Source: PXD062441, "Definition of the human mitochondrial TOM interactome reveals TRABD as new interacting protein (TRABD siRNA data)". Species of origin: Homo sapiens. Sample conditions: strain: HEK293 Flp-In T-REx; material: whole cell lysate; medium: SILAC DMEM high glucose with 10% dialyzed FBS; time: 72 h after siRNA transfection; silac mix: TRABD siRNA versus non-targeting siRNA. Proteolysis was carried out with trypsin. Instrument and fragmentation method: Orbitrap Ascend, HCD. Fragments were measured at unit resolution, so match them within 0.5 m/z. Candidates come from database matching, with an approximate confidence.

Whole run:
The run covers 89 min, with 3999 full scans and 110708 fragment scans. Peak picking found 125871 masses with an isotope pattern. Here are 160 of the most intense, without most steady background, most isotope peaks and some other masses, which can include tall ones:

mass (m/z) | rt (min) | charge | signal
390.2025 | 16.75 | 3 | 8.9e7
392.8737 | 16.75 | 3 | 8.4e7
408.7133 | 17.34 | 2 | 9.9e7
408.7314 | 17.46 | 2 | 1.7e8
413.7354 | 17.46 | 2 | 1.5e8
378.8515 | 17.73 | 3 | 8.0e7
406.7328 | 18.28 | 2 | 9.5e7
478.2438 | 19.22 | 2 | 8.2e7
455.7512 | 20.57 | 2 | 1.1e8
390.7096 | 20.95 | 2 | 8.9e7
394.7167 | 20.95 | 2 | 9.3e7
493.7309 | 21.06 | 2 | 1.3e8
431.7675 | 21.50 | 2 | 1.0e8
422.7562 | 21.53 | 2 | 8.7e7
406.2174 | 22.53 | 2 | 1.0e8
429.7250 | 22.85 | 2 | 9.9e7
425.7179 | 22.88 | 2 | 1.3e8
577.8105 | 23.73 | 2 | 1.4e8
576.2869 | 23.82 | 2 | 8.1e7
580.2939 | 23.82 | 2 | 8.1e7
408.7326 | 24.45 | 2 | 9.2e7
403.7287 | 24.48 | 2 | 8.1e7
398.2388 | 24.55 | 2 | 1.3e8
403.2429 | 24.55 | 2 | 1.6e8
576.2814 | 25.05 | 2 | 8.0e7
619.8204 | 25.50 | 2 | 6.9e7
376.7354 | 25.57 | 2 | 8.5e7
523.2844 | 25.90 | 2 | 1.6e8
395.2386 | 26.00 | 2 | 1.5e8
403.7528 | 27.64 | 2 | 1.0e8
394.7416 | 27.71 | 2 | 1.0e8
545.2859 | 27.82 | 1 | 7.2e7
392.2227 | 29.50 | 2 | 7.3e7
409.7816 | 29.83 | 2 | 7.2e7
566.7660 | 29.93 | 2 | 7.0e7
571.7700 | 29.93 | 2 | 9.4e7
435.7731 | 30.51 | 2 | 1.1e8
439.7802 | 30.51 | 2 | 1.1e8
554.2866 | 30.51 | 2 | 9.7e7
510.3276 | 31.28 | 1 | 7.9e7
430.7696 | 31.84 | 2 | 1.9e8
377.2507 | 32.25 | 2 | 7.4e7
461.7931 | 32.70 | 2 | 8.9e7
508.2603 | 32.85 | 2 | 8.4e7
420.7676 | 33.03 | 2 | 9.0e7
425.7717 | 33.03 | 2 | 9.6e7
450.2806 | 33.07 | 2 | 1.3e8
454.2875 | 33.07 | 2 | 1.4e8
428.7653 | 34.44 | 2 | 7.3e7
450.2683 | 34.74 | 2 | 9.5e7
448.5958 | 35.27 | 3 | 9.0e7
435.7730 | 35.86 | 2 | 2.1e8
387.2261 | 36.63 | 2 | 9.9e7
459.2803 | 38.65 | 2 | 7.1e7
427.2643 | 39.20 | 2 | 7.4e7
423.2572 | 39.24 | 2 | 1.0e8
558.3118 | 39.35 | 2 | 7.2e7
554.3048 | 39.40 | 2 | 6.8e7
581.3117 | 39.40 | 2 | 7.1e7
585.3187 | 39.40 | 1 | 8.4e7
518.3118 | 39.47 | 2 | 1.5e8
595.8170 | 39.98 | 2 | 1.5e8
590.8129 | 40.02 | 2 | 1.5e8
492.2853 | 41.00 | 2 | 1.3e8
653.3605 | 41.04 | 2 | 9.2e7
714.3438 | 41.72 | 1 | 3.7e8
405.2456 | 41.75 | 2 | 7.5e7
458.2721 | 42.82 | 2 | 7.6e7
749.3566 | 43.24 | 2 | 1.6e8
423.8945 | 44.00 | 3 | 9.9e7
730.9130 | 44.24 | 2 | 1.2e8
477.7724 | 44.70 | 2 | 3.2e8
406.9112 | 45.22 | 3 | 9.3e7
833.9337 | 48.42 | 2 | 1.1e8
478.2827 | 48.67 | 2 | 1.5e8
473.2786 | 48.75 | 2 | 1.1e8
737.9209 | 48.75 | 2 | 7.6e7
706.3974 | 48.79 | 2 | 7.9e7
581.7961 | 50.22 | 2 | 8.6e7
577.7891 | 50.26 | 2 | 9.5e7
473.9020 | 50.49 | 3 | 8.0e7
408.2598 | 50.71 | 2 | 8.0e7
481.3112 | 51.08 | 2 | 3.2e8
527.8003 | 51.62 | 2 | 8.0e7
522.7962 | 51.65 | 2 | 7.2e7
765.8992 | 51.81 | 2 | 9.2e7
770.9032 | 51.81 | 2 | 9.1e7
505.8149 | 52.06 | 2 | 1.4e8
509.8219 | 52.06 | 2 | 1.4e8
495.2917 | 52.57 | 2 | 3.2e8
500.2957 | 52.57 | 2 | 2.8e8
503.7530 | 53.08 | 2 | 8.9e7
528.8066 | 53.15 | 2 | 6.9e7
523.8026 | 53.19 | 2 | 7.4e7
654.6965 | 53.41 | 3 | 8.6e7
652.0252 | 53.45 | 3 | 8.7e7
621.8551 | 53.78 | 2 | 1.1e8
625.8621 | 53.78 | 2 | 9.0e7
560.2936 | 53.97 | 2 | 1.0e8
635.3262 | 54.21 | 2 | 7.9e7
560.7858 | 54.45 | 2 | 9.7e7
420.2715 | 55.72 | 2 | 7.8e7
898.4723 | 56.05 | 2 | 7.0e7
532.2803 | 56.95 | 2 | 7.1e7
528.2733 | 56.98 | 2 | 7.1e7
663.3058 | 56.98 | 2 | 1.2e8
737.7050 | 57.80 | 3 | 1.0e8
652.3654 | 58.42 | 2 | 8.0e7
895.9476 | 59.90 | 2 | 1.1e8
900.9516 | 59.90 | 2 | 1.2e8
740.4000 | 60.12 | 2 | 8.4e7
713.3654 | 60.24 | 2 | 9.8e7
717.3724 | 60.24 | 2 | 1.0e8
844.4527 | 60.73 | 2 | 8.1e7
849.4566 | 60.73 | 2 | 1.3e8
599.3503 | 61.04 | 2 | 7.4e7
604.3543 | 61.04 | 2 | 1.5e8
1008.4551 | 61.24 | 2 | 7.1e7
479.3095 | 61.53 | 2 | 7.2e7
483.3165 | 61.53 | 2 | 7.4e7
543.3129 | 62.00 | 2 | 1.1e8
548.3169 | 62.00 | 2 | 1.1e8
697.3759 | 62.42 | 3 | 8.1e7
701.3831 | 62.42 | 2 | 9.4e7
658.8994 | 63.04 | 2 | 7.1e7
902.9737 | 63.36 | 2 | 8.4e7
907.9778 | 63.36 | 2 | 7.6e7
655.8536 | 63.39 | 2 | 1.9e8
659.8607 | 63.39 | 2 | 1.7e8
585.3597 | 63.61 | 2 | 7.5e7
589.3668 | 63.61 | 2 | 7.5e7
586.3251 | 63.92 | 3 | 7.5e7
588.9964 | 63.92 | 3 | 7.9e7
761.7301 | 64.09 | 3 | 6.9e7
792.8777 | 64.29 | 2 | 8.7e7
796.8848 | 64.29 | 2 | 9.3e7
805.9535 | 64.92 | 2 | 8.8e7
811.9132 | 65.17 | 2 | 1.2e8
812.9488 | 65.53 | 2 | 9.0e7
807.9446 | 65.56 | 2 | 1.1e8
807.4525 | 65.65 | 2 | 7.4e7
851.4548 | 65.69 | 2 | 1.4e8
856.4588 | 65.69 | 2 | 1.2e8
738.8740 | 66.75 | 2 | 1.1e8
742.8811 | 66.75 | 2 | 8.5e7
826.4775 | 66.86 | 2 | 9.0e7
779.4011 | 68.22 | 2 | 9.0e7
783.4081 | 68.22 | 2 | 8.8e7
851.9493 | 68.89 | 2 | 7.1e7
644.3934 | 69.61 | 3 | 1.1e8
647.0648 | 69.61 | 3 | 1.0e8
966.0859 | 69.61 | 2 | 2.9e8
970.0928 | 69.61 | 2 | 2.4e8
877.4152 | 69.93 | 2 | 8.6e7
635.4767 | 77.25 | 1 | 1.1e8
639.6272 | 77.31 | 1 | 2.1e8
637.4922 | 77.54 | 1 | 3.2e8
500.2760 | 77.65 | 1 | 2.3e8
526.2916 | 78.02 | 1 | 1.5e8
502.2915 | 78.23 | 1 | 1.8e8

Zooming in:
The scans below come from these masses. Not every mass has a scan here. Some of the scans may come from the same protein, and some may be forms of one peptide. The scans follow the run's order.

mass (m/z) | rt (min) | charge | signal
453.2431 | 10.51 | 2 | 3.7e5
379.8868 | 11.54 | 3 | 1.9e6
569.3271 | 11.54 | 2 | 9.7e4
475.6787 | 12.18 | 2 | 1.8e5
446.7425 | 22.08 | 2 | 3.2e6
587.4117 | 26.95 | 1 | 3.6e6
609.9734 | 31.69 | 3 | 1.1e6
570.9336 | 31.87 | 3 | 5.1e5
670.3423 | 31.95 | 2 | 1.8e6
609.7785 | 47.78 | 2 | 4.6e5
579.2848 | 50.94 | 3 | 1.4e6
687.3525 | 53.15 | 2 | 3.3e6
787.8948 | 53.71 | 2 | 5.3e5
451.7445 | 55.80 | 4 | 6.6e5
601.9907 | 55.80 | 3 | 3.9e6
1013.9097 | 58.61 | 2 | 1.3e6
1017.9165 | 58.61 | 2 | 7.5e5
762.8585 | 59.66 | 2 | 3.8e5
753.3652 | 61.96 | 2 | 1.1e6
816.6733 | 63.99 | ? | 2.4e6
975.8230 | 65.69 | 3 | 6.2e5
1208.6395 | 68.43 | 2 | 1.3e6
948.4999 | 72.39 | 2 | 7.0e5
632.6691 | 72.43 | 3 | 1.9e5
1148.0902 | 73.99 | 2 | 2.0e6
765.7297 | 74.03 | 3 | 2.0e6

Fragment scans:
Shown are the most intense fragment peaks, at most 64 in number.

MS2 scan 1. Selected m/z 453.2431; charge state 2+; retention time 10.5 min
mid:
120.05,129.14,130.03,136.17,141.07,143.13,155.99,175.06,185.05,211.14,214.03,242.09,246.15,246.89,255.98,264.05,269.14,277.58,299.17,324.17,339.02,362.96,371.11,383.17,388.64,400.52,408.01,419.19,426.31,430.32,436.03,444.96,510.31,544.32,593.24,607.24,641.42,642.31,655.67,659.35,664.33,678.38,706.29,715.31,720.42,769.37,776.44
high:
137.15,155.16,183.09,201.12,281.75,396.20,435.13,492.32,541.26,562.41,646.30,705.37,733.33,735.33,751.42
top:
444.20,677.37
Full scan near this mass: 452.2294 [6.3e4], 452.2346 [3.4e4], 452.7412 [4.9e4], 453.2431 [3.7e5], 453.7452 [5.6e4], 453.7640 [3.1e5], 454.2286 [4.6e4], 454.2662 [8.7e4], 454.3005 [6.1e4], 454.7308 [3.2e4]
Match: EVDR(+10)PGSK(+8)
Confidence: almost certain
Other candidates: nothing close
From: Large ribosomal subunit protein uL3 (RPL3, P39023)
Interpreted peaks: 137.15 -> y(1)-H2O, 155.16 -> y(1), 201.12 -> a(2), 211.14 -> b(2)-H2O, 242.09 -> y(2), 281.75 -> y(5)(2+), 299.17 -> y(3), 396.20 -> y(4), 444.20 -> precursor-H2O(2+), 492.32 -> b(4)-H2O, 510.31 -> b(4), 544.32 -> y(5)-H2O, 562.41 -> y(5), 607.24 -> b(5), 646.30 -> b(6)-H2O, 659.35 -> y(6)-H2O, 664.33 -> b(6), 677.37 -> y(6), 678.38 -> y(6) isotope, 733.33 -> b(7)-H2O, 751.42 -> b(7), 776.44 -> y(7)

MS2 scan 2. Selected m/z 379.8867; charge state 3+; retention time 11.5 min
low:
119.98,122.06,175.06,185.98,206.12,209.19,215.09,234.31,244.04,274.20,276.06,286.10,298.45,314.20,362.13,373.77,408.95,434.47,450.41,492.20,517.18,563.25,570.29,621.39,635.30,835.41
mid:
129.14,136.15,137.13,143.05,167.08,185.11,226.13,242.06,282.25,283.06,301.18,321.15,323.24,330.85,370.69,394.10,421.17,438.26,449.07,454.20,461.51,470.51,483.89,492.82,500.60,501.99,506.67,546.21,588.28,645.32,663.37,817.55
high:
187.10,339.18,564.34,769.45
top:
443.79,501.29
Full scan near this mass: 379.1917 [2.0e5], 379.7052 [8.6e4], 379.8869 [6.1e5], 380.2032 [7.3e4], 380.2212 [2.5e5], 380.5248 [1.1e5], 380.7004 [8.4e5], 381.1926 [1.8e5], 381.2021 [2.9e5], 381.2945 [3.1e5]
Match: K(+8)DVGR(+10)PQPGR(+10)
Confidence: almost certain
Other candidates: nothing close
From: Transgelin-2 (TAGLN2, P37802)
Interpreted peaks: 185.11 -> y(1), 242.06 -> y(2), 321.15 -> y(3)-H2O, 323.24 -> a(3), 339.18 -> y(3), 394.10 -> y(7)(2+), 443.79 -> y(8)(2+), 501.29 -> y(9)(2+), 564.34 -> y(5)

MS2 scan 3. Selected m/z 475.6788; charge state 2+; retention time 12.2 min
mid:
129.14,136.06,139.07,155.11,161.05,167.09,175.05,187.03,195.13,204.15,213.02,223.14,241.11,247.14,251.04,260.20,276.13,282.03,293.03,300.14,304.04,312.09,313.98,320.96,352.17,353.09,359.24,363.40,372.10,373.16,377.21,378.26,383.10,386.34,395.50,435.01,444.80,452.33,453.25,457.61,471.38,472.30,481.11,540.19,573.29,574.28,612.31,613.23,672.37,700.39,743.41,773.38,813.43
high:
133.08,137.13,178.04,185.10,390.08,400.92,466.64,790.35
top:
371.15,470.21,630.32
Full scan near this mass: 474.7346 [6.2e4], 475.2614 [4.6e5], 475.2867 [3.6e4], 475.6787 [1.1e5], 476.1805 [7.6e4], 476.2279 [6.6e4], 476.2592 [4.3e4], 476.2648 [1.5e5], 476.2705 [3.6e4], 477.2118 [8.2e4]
Match: C(cam)C(cam)C(cam)VADR(+10)
Confidence: almost certain
Other candidates: nothing close
From: Succinate dehydrogenase [ubiquinone] flavoprotein subunit, mitochondrial (SDHA, P31040)
Interpreted peaks: 133.08 -> a(1), 167.09 -> y(1)-H2O, 185.10 -> y(1), 282.03 -> y(2)-H2O, 293.03 -> a(2), 300.14 -> y(2), 320.96 -> b(2), 353.09 -> y(3)-H2O, 371.15 -> y(3), 372.10 -> y(3) isotope, 453.25 -> y(4)-NH3, 466.64 -> precursor-H2O(2+), 470.21 -> y(4), 471.38 -> y(4) isotope, 481.11 -> b(3), 612.31 -> y(5)-H2O, 613.23 -> y(5)-NH3, 630.32 -> y(5), 790.35 -> y(6)

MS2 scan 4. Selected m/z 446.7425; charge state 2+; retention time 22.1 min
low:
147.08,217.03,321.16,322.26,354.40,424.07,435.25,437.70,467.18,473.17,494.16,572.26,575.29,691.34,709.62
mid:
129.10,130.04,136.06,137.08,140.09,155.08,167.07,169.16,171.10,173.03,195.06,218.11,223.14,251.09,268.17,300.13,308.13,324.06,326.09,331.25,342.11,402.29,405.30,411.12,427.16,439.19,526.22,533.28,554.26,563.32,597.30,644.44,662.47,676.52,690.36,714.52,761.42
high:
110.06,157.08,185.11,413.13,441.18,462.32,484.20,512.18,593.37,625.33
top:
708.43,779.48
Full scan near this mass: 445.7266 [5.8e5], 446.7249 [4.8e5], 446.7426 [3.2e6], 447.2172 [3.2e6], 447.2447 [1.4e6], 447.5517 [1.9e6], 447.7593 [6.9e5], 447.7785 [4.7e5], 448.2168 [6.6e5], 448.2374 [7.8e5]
Match: IADMGHLK(+8)
Confidence: almost certain
Other candidates: nothing close
From: Proliferating cell nuclear antigen (PCNA, P12004)
Interpreted peaks: 110.06 -> immonium H, 155.08 -> y(1), 157.08 -> a(2), 167.07 -> b(2)-H2O, 185.11 -> b(2), 268.17 -> y(2), 300.13 -> b(3), 405.30 -> y(3), 413.13 -> b(4)-H2O, 462.32 -> y(4), 593.37 -> y(5), 597.30 -> a(6), 625.33 -> b(6), 690.36 -> y(6)-H2O, 708.43 -> y(6), 709.62 -> y(6) isotope, 761.42 -> y(7)-H2O, 779.48 -> y(7)

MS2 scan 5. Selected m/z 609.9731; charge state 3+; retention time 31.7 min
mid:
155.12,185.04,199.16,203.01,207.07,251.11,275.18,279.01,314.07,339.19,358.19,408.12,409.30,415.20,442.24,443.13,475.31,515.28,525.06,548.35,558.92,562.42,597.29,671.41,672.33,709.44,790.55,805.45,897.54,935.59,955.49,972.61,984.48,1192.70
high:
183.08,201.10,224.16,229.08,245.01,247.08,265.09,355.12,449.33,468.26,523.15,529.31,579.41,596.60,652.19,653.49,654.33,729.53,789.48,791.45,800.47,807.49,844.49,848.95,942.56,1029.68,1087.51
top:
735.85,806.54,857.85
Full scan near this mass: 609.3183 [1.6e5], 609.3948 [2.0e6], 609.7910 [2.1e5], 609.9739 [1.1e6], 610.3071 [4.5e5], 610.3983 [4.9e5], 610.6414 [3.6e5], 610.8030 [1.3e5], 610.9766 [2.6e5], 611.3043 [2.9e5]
Match: IDEYDYSK(+8)PIQGQQK(+8)
Confidence: almost certain
Other candidates: nothing close
From: Succinate dehydrogenase [ubiquinone] flavoprotein subunit, mitochondrial (SDHA, P31040)
Interpreted peaks: 155.12 -> y(1), 201.10 -> a(2), 229.08 -> b(2), 355.12 -> y(6)(2+), 358.19 -> b(3), 468.26 -> y(4), 515.28 -> y(9)(2+), 579.41 -> y(5)-NH3, 596.60 -> y(5), 597.29 -> y(10)(2+), 654.33 -> y(11)(2+), 735.85 -> y(12)(2+), 800.47 -> y(13)(2+), 806.54 -> y(7), 807.49 -> y(7) isotope, 857.85 -> y(14)(2+), 942.56 -> y(8), 1029.68 -> y(9), 1192.70 -> y(10)

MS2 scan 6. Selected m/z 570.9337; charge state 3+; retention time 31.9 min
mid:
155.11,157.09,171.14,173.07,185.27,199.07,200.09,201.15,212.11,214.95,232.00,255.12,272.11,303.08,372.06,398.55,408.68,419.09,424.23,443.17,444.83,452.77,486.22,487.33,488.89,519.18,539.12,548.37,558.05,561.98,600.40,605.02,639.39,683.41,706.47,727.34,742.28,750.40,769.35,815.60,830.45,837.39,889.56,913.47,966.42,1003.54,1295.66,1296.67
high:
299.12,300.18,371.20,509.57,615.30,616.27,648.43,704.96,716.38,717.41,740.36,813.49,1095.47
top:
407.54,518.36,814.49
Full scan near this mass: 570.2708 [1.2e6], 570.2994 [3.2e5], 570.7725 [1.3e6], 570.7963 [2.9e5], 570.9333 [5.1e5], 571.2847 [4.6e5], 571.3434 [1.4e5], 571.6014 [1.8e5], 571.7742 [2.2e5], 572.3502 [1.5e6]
Match: AC(cam)ALSIEESC(cam)R(+10)PGDK(+8)
Confidence: almost certain
Other candidates: nothing close
From: Succinate dehydrogenase [ubiquinone] flavoprotein subunit, mitochondrial (SDHA, P31040)
Interpreted peaks: 155.11 -> y(1), 232.00 -> b(2), 303.08 -> b(3), 419.09 -> y(7)(2+), 424.23 -> y(4), 486.22 -> b(5)-NH3, 548.37 -> y(9)(2+), 605.02 -> y(10)(2+), 639.39 -> y(11)-H2O(2+), 648.43 -> y(11)(2+), 704.96 -> y(12)(2+), 727.34 -> b(7)-H2O, 740.36 -> y(13)(2+), 750.40 -> y(6), 837.39 -> y(7), 966.42 -> y(8), 1095.47 -> y(9), 1295.66 -> y(11)

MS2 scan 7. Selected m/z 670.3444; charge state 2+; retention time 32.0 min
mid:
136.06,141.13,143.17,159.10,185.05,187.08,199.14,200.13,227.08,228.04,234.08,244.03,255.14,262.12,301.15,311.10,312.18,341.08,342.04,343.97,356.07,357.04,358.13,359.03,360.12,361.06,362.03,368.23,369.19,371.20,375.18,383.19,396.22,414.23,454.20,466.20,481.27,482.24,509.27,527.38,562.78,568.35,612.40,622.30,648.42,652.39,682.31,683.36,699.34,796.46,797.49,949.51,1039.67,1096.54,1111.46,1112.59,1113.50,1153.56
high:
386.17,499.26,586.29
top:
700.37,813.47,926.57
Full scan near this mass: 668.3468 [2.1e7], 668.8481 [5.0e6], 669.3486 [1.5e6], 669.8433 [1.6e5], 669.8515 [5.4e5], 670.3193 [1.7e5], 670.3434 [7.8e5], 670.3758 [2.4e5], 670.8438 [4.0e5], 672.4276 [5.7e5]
Match: GEGGILINSQGER(+10)
Confidence: almost certain
Other candidates: nothing close
From: Succinate dehydrogenase [ubiquinone] flavoprotein subunit, mitochondrial (SDHA, P31040)
Interpreted peaks: 159.10 -> a(2), 185.05 -> y(1), 187.08 -> b(2), 227.08 -> b(3)-NH3, 244.03 -> b(3), 301.15 -> b(4), 371.20 -> y(3), 386.17 -> a(5), 396.22 -> b(5)-H2O, 414.23 -> b(5), 481.27 -> y(4)-H2O, 482.24 -> y(4)-NH3, 499.26 -> y(4), 509.27 -> b(6)-H2O, 527.38 -> b(6), 586.29 -> y(5), 612.40 -> a(7), 622.30 -> b(7)-H2O, 682.31 -> y(6)-H2O, 700.37 -> y(6), 796.46 -> y(7)-NH3, 813.47 -> y(7), 926.57 -> y(8), 1039.67 -> y(9), 1096.54 -> y(10), 1153.56 -> y(11)

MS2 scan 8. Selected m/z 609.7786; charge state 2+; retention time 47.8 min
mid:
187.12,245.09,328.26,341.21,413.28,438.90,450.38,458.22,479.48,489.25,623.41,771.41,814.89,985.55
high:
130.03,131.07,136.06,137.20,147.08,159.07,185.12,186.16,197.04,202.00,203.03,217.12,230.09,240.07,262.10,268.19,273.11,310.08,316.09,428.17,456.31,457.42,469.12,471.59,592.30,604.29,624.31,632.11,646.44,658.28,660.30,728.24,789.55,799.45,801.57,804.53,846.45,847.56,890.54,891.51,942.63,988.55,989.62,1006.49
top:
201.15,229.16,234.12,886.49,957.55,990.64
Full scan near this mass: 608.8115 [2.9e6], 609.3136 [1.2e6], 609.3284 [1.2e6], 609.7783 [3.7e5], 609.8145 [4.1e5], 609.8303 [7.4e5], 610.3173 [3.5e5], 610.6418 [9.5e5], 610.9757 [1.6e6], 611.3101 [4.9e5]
Match: NFADIDDSWK(+8)
Confidence: almost certain
Other candidates: nothing close
From: Alpha-galactosidase A (GLA, P06280)
Interpreted peaks: 137.20 -> y(1)-H2O, 159.07 -> immonium W, 234.12 -> a(2), 245.09 -> b(2)-NH3, 262.10 -> b(2), 316.09 -> b(3)-NH3, 341.21 -> y(2), 428.17 -> y(3), 479.48 -> y(8)(2+), 658.28 -> y(5), 771.41 -> y(6), 886.49 -> y(7), 957.55 -> y(8)

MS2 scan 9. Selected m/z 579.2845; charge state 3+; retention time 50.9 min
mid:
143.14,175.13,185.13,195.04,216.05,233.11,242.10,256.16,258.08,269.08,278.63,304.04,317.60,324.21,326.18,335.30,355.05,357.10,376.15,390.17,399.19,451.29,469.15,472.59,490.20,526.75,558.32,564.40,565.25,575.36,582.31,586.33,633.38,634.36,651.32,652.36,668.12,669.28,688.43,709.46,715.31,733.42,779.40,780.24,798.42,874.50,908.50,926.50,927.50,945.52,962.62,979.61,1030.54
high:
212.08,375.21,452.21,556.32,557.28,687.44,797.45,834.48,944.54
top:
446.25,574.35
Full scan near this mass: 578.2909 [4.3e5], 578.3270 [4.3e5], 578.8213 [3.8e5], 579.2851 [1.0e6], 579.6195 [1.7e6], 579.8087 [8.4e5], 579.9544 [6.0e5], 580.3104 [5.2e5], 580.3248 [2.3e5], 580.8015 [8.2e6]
Match: (cam)-QMEQISQFLQAAER
Confidence: about even
Other candidates: QM(cam)EQISQFLQAAER [less likely]
From: Transgelin-2 (TAGLN2, P37802), if the peptide is right
Interpreted peaks, taking the likeliest candidate: 175.13 -> y(1), 375.21 -> y(3), 376.15 -> y(3) isotope, 446.25 -> y(4) or b(3), 556.32 -> b(4)-H2O or y(5)-H2O, 557.28 -> b(4)-NH3 or y(5)-NH3, 574.35 -> y(5), 575.36 -> y(5) isotope, 687.44 -> y(6), 688.43 -> y(6) isotope, 834.48 -> y(7), 944.54 -> y(8)-H2O, 962.62 -> y(8)

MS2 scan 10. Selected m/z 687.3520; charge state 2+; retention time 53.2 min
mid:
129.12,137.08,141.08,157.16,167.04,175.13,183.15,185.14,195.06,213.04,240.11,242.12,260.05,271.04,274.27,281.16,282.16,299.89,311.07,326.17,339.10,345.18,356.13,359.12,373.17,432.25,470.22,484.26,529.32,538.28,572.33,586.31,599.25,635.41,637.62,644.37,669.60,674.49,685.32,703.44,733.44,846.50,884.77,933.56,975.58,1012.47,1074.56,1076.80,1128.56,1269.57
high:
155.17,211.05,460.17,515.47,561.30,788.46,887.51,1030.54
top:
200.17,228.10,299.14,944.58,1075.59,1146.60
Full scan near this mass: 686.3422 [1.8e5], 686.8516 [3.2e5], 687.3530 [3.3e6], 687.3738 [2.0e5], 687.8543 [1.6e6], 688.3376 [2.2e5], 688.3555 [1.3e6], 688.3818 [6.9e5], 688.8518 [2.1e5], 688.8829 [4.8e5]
Match: NLAMGVNLTSMSK(+8)
Confidence: almost certain
Other candidates: nothing close
From: Proliferating cell nuclear antigen (PCNA, P12004)
Interpreted peaks: 137.08 -> y(1)-H2O, 155.17 -> y(1), 200.17 -> a(2), 211.05 -> b(2)-NH3, 228.10 -> b(2), 242.12 -> y(2), 281.16 -> b(3)-H2O, 282.16 -> b(3)-NH3, 299.14 -> b(3), 356.13 -> y(3)-NH3, 373.17 -> y(3), 460.17 -> y(4), 470.22 -> b(5)-NH3, 529.32 -> y(10)-H2O(2+), 538.28 -> y(10)(2+), 561.30 -> y(5), 586.31 -> b(6), 674.49 -> y(6), 788.46 -> y(7), 887.51 -> y(8), 944.58 -> y(9), 1075.59 -> y(10), 1128.56 -> y(11)-H2O, 1146.60 -> y(11)

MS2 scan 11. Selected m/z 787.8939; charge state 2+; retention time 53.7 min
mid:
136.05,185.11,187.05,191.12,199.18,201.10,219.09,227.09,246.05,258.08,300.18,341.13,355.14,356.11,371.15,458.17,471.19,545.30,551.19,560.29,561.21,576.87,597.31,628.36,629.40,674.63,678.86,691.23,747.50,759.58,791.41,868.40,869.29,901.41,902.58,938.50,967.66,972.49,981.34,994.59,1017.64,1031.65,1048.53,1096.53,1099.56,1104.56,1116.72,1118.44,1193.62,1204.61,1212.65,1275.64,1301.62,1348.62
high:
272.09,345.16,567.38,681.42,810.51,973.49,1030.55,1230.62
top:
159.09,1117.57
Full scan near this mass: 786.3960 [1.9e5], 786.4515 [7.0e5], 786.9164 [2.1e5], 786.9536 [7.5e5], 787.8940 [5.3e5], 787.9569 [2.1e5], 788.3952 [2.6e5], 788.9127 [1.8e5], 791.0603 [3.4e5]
Match: SAWLSGYENPVVSR(+10)
Confidence: almost certain
Other candidates: nothing close
From: Prolyl 4-hydroxylase subunit alpha-1 (P4HA1, P13674)
Interpreted peaks: 136.05 -> immonium Y, 185.11 -> y(1), 272.09 -> y(2), 345.16 -> b(3), 371.15 -> y(3), 458.17 -> b(4), 545.30 -> b(5), 567.38 -> y(5), 681.42 -> y(6), 810.51 -> y(7), 973.49 -> y(8), 1030.55 -> y(9), 1031.65 -> y(9) isotope, 1099.56 -> y(10)-H2O, 1117.57 -> y(10), 1118.44 -> y(10) isotope, 1204.61 -> b(11), 1212.65 -> y(11)-H2O, 1230.62 -> y(11), 1275.64 -> a(12)

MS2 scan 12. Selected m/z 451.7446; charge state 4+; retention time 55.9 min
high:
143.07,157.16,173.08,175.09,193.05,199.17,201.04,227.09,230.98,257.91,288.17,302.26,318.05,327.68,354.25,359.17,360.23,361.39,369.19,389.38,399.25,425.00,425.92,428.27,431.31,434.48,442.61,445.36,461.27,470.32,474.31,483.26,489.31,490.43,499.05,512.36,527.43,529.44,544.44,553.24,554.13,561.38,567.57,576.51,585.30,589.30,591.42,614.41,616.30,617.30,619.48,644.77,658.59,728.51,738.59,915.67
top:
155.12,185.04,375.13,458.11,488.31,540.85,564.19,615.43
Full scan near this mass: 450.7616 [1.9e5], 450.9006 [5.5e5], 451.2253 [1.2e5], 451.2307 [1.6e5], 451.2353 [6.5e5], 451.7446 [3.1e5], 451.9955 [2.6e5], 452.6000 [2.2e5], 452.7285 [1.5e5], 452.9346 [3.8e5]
Match: DDPSK(+8)PVHLTAFLGYK(+8)
Confidence: almost certain
Other candidates: nothing close
From: Large ribosomal subunit protein uL3 (RPL3, P39023)
Interpreted peaks: 155.12 -> y(1), 230.98 -> b(2), 318.05 -> y(2), 375.13 -> y(3), 442.61 -> b(8)(2+), 470.32 -> y(4)-H2O, 488.31 -> y(4), 489.31 -> y(4) isotope, 529.44 -> y(9)(2+), 585.30 -> b(11)(2+)

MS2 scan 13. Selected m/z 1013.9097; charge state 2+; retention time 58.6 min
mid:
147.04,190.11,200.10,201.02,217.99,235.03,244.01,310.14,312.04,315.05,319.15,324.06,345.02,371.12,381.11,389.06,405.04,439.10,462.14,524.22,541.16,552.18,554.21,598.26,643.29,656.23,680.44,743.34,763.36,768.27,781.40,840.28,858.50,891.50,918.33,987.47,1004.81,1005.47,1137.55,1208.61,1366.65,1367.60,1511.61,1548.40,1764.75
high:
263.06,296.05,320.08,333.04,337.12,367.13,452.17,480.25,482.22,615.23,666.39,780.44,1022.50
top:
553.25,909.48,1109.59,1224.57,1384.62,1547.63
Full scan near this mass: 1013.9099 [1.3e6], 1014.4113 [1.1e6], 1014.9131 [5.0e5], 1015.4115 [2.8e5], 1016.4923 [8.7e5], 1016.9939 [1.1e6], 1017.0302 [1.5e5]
Match: FDGC(cam)YC(cam)DSLENLADGYK
Confidence: almost certain
Other candidates: nothing close
From: Alpha-galactosidase A (GLA, P06280)
Interpreted peaks: 147.04 -> y(1), 235.03 -> a(2), 263.06 -> b(2), 310.14 -> y(2), 320.08 -> b(3), 367.13 -> y(3), 452.17 -> a(4), 462.14 -> b(4)-H2O, 480.25 -> b(4), 482.22 -> y(4), 553.25 -> y(5), 554.21 -> y(5) isotope, 615.23 -> a(5), 643.29 -> b(5), 666.39 -> y(6), 763.36 -> y(7)-NH3, 780.44 -> y(7), 781.40 -> y(7) isotope, 891.50 -> y(8)-H2O, 909.48 -> y(8), 918.33 -> b(7), 987.47 -> b(8)-H2O, 1004.81 -> precursor-H2O(2+), 1022.50 -> y(9), 1109.59 -> y(10), 1224.57 -> y(11), 1366.65 -> y(12)-H2O, 1384.62 -> y(12), 1547.63 -> y(13), 1764.75 -> y(15)

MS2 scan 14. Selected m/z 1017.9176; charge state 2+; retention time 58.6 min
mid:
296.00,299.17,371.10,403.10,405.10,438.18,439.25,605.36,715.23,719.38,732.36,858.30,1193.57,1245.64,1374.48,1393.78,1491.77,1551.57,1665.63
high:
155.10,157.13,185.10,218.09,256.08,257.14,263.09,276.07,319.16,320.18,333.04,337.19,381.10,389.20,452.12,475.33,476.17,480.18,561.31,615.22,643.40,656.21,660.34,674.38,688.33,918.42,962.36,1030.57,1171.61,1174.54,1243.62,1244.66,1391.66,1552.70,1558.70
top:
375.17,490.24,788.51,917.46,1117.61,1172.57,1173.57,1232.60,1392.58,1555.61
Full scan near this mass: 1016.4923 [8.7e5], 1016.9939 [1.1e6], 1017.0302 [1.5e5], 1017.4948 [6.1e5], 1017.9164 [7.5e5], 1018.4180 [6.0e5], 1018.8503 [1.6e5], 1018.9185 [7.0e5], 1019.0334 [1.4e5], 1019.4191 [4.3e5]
Relative to scan 13, the neutral mass is about 8.02 Da heavier. Recurring here: that scan's b(2), b(3) and b(4). Shifted by that mass: that scan's y(1) to 155.10, y(3) to 375.17, y(4) to 490.24, y(5) to 561.31, y(6) to 674.38.
Match: FDGC(cam)YC(cam)DSLENLADGYK(+8)
Confidence: almost certain
Other candidates: nothing close
From: Alpha-galactosidase A (GLA, P06280)
Interpreted peaks: 155.10 -> y(1), 263.09 -> b(2), 320.18 -> b(3), 375.17 -> y(3), 452.12 -> a(4), 480.18 -> b(4), 490.24 -> y(4), 561.31 -> y(5), 615.22 -> a(5), 674.38 -> y(6), 788.51 -> y(7), 858.30 -> y(14)(2+), 917.46 -> y(8), 1030.57 -> y(9), 1117.61 -> y(10), 1232.60 -> y(11), 1392.58 -> y(12), 1393.78 -> y(12) isotope, 1555.61 -> y(13)

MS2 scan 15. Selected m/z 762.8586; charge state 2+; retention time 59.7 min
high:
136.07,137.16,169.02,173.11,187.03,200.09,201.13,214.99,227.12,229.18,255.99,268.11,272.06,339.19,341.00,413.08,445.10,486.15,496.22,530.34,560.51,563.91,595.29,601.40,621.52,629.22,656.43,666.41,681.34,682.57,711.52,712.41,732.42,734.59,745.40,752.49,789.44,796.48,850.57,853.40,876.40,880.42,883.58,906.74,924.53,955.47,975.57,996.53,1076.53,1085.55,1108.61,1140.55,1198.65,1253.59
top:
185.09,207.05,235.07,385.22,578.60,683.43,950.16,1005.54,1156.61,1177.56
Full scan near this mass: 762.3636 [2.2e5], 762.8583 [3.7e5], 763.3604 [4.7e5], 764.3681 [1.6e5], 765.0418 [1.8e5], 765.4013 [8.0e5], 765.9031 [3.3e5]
Match: SFLTAEDC(cam)FELGK(+8)
Confidence: almost certain
Other candidates: nothing close
From: Prolyl 4-hydroxylase subunit alpha-1 (P4HA1, P13674)
Interpreted peaks: 207.05 -> a(2), 235.07 -> b(2), 601.40 -> y(5), 876.40 -> y(7), 924.53 -> b(8), 1005.54 -> y(8), 1076.53 -> y(9), 1177.56 -> y(10)

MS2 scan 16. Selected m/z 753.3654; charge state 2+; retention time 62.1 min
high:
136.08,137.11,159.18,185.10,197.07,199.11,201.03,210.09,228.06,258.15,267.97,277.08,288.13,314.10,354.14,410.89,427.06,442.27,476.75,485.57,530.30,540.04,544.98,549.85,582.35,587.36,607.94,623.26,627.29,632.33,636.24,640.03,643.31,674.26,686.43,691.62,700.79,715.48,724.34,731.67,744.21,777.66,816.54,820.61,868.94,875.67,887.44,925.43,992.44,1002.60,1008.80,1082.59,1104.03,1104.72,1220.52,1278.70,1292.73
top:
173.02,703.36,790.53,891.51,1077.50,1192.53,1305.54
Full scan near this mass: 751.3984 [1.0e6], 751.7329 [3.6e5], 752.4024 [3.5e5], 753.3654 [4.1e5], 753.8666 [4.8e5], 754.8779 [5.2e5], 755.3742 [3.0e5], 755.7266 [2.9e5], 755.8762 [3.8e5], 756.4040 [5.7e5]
Match: SILDWTSFNQER(+10)
Confidence: almost certain
Other candidates: nothing close
From: Alpha-galactosidase A (GLA, P06280)
Interpreted peaks: 159.18 -> immonium W, 173.02 -> a(2), 185.10 -> y(1), 201.03 -> b(2), 314.10 -> y(2) or b(3), 442.27 -> y(3), 587.36 -> a(5), 686.43 -> y(5)-NH3, 703.36 -> y(5), 744.21 -> precursor-H2O(2+), 790.53 -> y(6), 891.51 -> y(7), 1077.50 -> y(8), 1192.53 -> y(9), 1305.54 -> y(10)

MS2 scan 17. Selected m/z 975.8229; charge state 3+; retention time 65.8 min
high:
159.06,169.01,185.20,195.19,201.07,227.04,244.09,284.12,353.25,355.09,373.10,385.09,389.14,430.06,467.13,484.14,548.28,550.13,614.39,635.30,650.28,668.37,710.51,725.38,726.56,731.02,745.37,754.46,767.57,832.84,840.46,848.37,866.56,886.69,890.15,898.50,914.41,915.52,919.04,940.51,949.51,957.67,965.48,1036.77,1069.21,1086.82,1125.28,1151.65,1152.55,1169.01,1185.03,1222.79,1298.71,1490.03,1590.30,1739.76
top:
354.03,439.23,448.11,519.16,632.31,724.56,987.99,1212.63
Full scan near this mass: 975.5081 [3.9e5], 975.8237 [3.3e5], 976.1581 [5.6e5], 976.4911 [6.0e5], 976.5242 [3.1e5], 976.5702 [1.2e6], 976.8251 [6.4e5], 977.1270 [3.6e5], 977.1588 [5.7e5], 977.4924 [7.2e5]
Match: VSDSISAQYPVVDHEFDAVVVGAGGAGLR(+10)
Confidence: almost certain
Other candidates: nothing close
From: Succinate dehydrogenase [ubiquinone] flavoprotein subunit, mitochondrial (SDHA, P31040)
Interpreted peaks: 159.06 -> a(2), 169.01 -> b(2)-H2O, 185.20 -> y(1), 195.19 -> b(4)(2+), 284.12 -> b(3)-H2O, 389.14 -> b(4), 484.14 -> b(5)-H2O, 519.16 -> y(12)(2+), 650.28 -> y(8)-H2O or y(14)(2+), 668.37 -> y(8), 767.57 -> y(9), 840.46 -> y(17)(2+), 848.37 -> y(10)-H2O, 866.56 -> y(10), 890.15 -> y(18)(2+), 965.48 -> y(11), 987.99 -> y(20)(2+), 1036.77 -> y(12), 1151.65 -> y(13), 1169.01 -> y(23)(2+), 1185.03 -> b(23)-NH3(2+) or b(23)-H2O(2+), 1212.63 -> y(24)(2+), 1298.71 -> y(14)

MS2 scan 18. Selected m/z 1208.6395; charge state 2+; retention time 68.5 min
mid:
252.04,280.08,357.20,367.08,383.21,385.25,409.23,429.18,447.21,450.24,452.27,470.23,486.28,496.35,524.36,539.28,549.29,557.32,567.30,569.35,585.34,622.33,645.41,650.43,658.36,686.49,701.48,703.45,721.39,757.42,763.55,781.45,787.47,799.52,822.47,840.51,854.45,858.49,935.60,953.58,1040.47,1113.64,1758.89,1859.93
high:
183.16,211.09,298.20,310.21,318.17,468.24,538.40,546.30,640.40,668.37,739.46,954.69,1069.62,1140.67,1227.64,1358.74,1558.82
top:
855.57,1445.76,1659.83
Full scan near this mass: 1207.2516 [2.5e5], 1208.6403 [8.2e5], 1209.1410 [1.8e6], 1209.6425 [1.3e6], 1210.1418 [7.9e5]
Match: ATPLSSTVTLSMSADVPLVVEYK(+8)
Confidence: almost certain
Other candidates: nothing close
From: Proliferating cell nuclear antigen (PCNA, P12004)
Interpreted peaks: 252.04 -> b(3)-H2O, 318.17 -> y(2), 383.21 -> b(4), 429.18 -> y(3)-H2O, 447.21 -> y(3), 452.27 -> b(5)-H2O, 470.23 -> b(5), 546.30 -> y(4), 557.32 -> b(6), 640.40 -> b(7)-H2O, 645.41 -> y(5), 658.36 -> b(7), 739.46 -> b(8)-H2O, 757.42 -> b(8), 840.51 -> b(9)-H2O, 855.57 -> y(7), 858.49 -> b(9), 953.58 -> b(10)-H2O, 954.69 -> y(8), 1040.47 -> b(11)-H2O, 1069.62 -> y(9), 1113.64 -> y(21)-H2O(2+), 1140.67 -> y(10), 1227.64 -> y(11), 1358.74 -> y(12), 1445.76 -> y(13), 1558.82 -> y(14), 1659.83 -> y(15), 1758.89 -> y(16), 1859.93 -> y(17)

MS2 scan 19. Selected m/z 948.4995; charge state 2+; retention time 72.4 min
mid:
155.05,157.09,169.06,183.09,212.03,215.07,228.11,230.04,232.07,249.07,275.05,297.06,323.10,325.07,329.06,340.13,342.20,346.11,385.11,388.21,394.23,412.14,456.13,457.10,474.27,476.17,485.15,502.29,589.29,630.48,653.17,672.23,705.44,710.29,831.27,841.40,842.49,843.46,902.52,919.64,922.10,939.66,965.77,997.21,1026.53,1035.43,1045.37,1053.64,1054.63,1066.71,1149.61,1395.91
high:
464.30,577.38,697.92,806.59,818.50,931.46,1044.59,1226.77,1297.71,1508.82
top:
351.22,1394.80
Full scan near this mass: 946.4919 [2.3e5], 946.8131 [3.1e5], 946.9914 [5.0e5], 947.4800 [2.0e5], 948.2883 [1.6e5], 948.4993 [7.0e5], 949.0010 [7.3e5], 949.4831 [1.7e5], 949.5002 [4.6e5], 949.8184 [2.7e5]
Match: GVAC(cam)NPAC(cam)FITQLLPVK(+8)
Confidence: almost certain
Other candidates: nothing close
From: Alpha-galactosidase A (GLA, P06280)
Interpreted peaks: 155.05 -> y(1), 157.09 -> b(2), 228.11 -> b(3), 351.22 -> y(3), 388.21 -> b(4), 464.30 -> y(4), 474.27 -> a(5), 485.15 -> b(5)-NH3, 502.29 -> b(5), 577.38 -> y(5), 653.17 -> b(7)-NH3, 697.92 -> y(12)(2+), 705.44 -> y(6), 806.59 -> y(7), 902.52 -> y(8)-NH3, 919.64 -> y(8), 939.66 -> precursor-H2O(2+), 1066.71 -> y(9), 1226.77 -> y(10), 1297.71 -> y(11), 1394.80 -> y(12), 1395.91 -> y(12) isotope, 1508.82 -> y(13)

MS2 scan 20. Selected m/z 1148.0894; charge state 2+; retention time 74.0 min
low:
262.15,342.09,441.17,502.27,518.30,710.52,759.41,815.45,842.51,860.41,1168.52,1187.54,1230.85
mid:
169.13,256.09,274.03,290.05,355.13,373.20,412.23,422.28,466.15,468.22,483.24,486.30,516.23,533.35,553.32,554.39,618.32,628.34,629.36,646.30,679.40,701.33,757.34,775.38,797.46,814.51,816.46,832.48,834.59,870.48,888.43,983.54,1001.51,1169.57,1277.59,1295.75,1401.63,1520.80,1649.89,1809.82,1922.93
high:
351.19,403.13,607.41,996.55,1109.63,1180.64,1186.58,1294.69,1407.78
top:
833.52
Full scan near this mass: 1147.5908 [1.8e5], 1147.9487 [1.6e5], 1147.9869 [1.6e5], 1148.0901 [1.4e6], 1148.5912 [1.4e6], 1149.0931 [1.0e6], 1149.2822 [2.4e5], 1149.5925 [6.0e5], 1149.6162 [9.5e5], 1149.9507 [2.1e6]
Match: DGTVLC(cam)ELINALYPEGQAPVK(+8)
Confidence: almost certain
Other candidates: nothing close
From: Transgelin-2 (TAGLN2, P37802)
Interpreted peaks: 256.09 -> b(3)-H2O, 274.03 -> b(3), 351.19 -> y(3), 355.13 -> b(4)-H2O, 373.20 -> b(4), 422.28 -> y(4), 468.22 -> b(5)-H2O, 486.30 -> b(5), 533.35 -> y(5)-NH3, 607.41 -> y(6), 618.32 -> a(6), 628.34 -> b(6)-H2O, 646.30 -> b(6), 757.34 -> b(7)-H2O, 775.38 -> b(7), 833.52 -> y(8), 834.59 -> y(8) isotope, 860.41 -> a(8), 870.48 -> b(8)-H2O, 888.43 -> b(8), 983.54 -> b(9)-H2O, 996.55 -> y(9), 1001.51 -> b(9), 1109.63 -> y(10), 1168.52 -> b(11)-H2O, 1169.57 -> b(11)-NH3, 1180.64 -> y(11), 1186.58 -> b(11), 1187.54 -> b(11) isotope, 1277.59 -> y(12)-NH3, 1294.69 -> y(12), 1295.75 -> y(12) isotope, 1407.78 -> y(13), 1520.80 -> y(14), 1649.89 -> y(15), 1809.82 -> y(16), 1922.93 -> y(17)

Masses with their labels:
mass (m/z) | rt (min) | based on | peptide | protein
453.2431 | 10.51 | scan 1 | EVDR(+10)PGSK(+8) | RPL3
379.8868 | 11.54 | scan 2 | K(+8)DVGR(+10)PQPGR(+10) | TAGLN2
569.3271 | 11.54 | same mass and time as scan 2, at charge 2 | K(+8)DVGR(+10)PQPGR(+10) | TAGLN2
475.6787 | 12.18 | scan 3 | C(cam)C(cam)C(cam)VADR(+10) | SDHA
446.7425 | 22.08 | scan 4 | IADMGHLK(+8) | PCNA
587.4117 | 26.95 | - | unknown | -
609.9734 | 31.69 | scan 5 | IDEYDYSK(+8)PIQGQQK(+8) | SDHA
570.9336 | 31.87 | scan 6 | AC(cam)ALSIEESC(cam)R(+10)PGDK(+8) | SDHA
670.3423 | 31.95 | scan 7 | GEGGILINSQGER(+10) | SDHA
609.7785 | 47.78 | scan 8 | NFADIDDSWK(+8) | GLA
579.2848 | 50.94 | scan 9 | (cam)-QMEQISQFLQAAER (only a guess) | TAGLN2, if the peptide is right
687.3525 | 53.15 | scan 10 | NLAMGVNLTSMSK(+8) | PCNA
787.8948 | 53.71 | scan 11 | SAWLSGYENPVVSR(+10) | P4HA1
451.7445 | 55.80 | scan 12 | DDPSK(+8)PVHLTAFLGYK(+8) | RPL3
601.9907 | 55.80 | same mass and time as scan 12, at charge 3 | DDPSK(+8)PVHLTAFLGYK(+8) | RPL3
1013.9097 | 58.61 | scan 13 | FDGC(cam)YC(cam)DSLENLADGYK | GLA
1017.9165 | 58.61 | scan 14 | FDGC(cam)YC(cam)DSLENLADGYK(+8) | GLA
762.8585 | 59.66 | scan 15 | SFLTAEDC(cam)FELGK(+8) | P4HA1
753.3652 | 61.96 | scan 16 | SILDWTSFNQER(+10) | GLA
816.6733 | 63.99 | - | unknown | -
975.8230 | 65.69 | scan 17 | VSDSISAQYPVVDHEFDAVVVGAGGAGLR(+10) | SDHA
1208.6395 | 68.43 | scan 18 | ATPLSSTVTLSMSADVPLVVEYK(+8) | PCNA
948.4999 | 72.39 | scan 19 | GVAC(cam)NPAC(cam)FITQLLPVK(+8) | GLA
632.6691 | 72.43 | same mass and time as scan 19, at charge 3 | GVAC(cam)NPAC(cam)FITQLLPVK(+8) | GLA
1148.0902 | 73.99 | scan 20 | DGTVLC(cam)ELINALYPEGQAPVK(+8) | TAGLN2
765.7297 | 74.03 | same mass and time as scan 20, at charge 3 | DGTVLC(cam)ELINALYPEGQAPVK(+8) | TAGLN2

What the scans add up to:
- Scans 1 and 12: 2 peptides of Large ribosomal subunit protein uL3 (RPL3, P39023). These scans cover residues 35-50 and 59-66 of its 403 residues.
- Scans 2 and 20: 2 peptides of Transgelin-2 (TAGLN2, P37802). These scans cover residues 40-49 and 58-78 of its 199 residues. Scan 9 may belong here too.
- Scans 3, 5, 6, 7 and 17: 5 peptides of Succinate dehydrogenase [ubiquinone] flavoprotein subunit, mitochondrial (SDHA, P31040). These scans cover residues 47-75, 189-195, 313-325, 466-480 and 601-615 of its 664 residues.
- Scans 4, 10 and 18: 3 peptides of Proliferating cell nuclear antigen (PCNA, P12004). These scans cover residues 65-77 and 218-248 of its 261 residues.
- Scans 8, 13, 14, 16 and 19: 4 peptides of Alpha-galactosidase A (GLA, P06280). These scans cover residues 169-185, 228-237, 241-252 and 375-391 of its 429 residues.
- Scans 11 and 15: 2 peptides of Prolyl 4-hydroxylase subunit alpha-1 (P4HA1, P13674). These scans cover residues 160-172 and 383-396 of its 534 residues.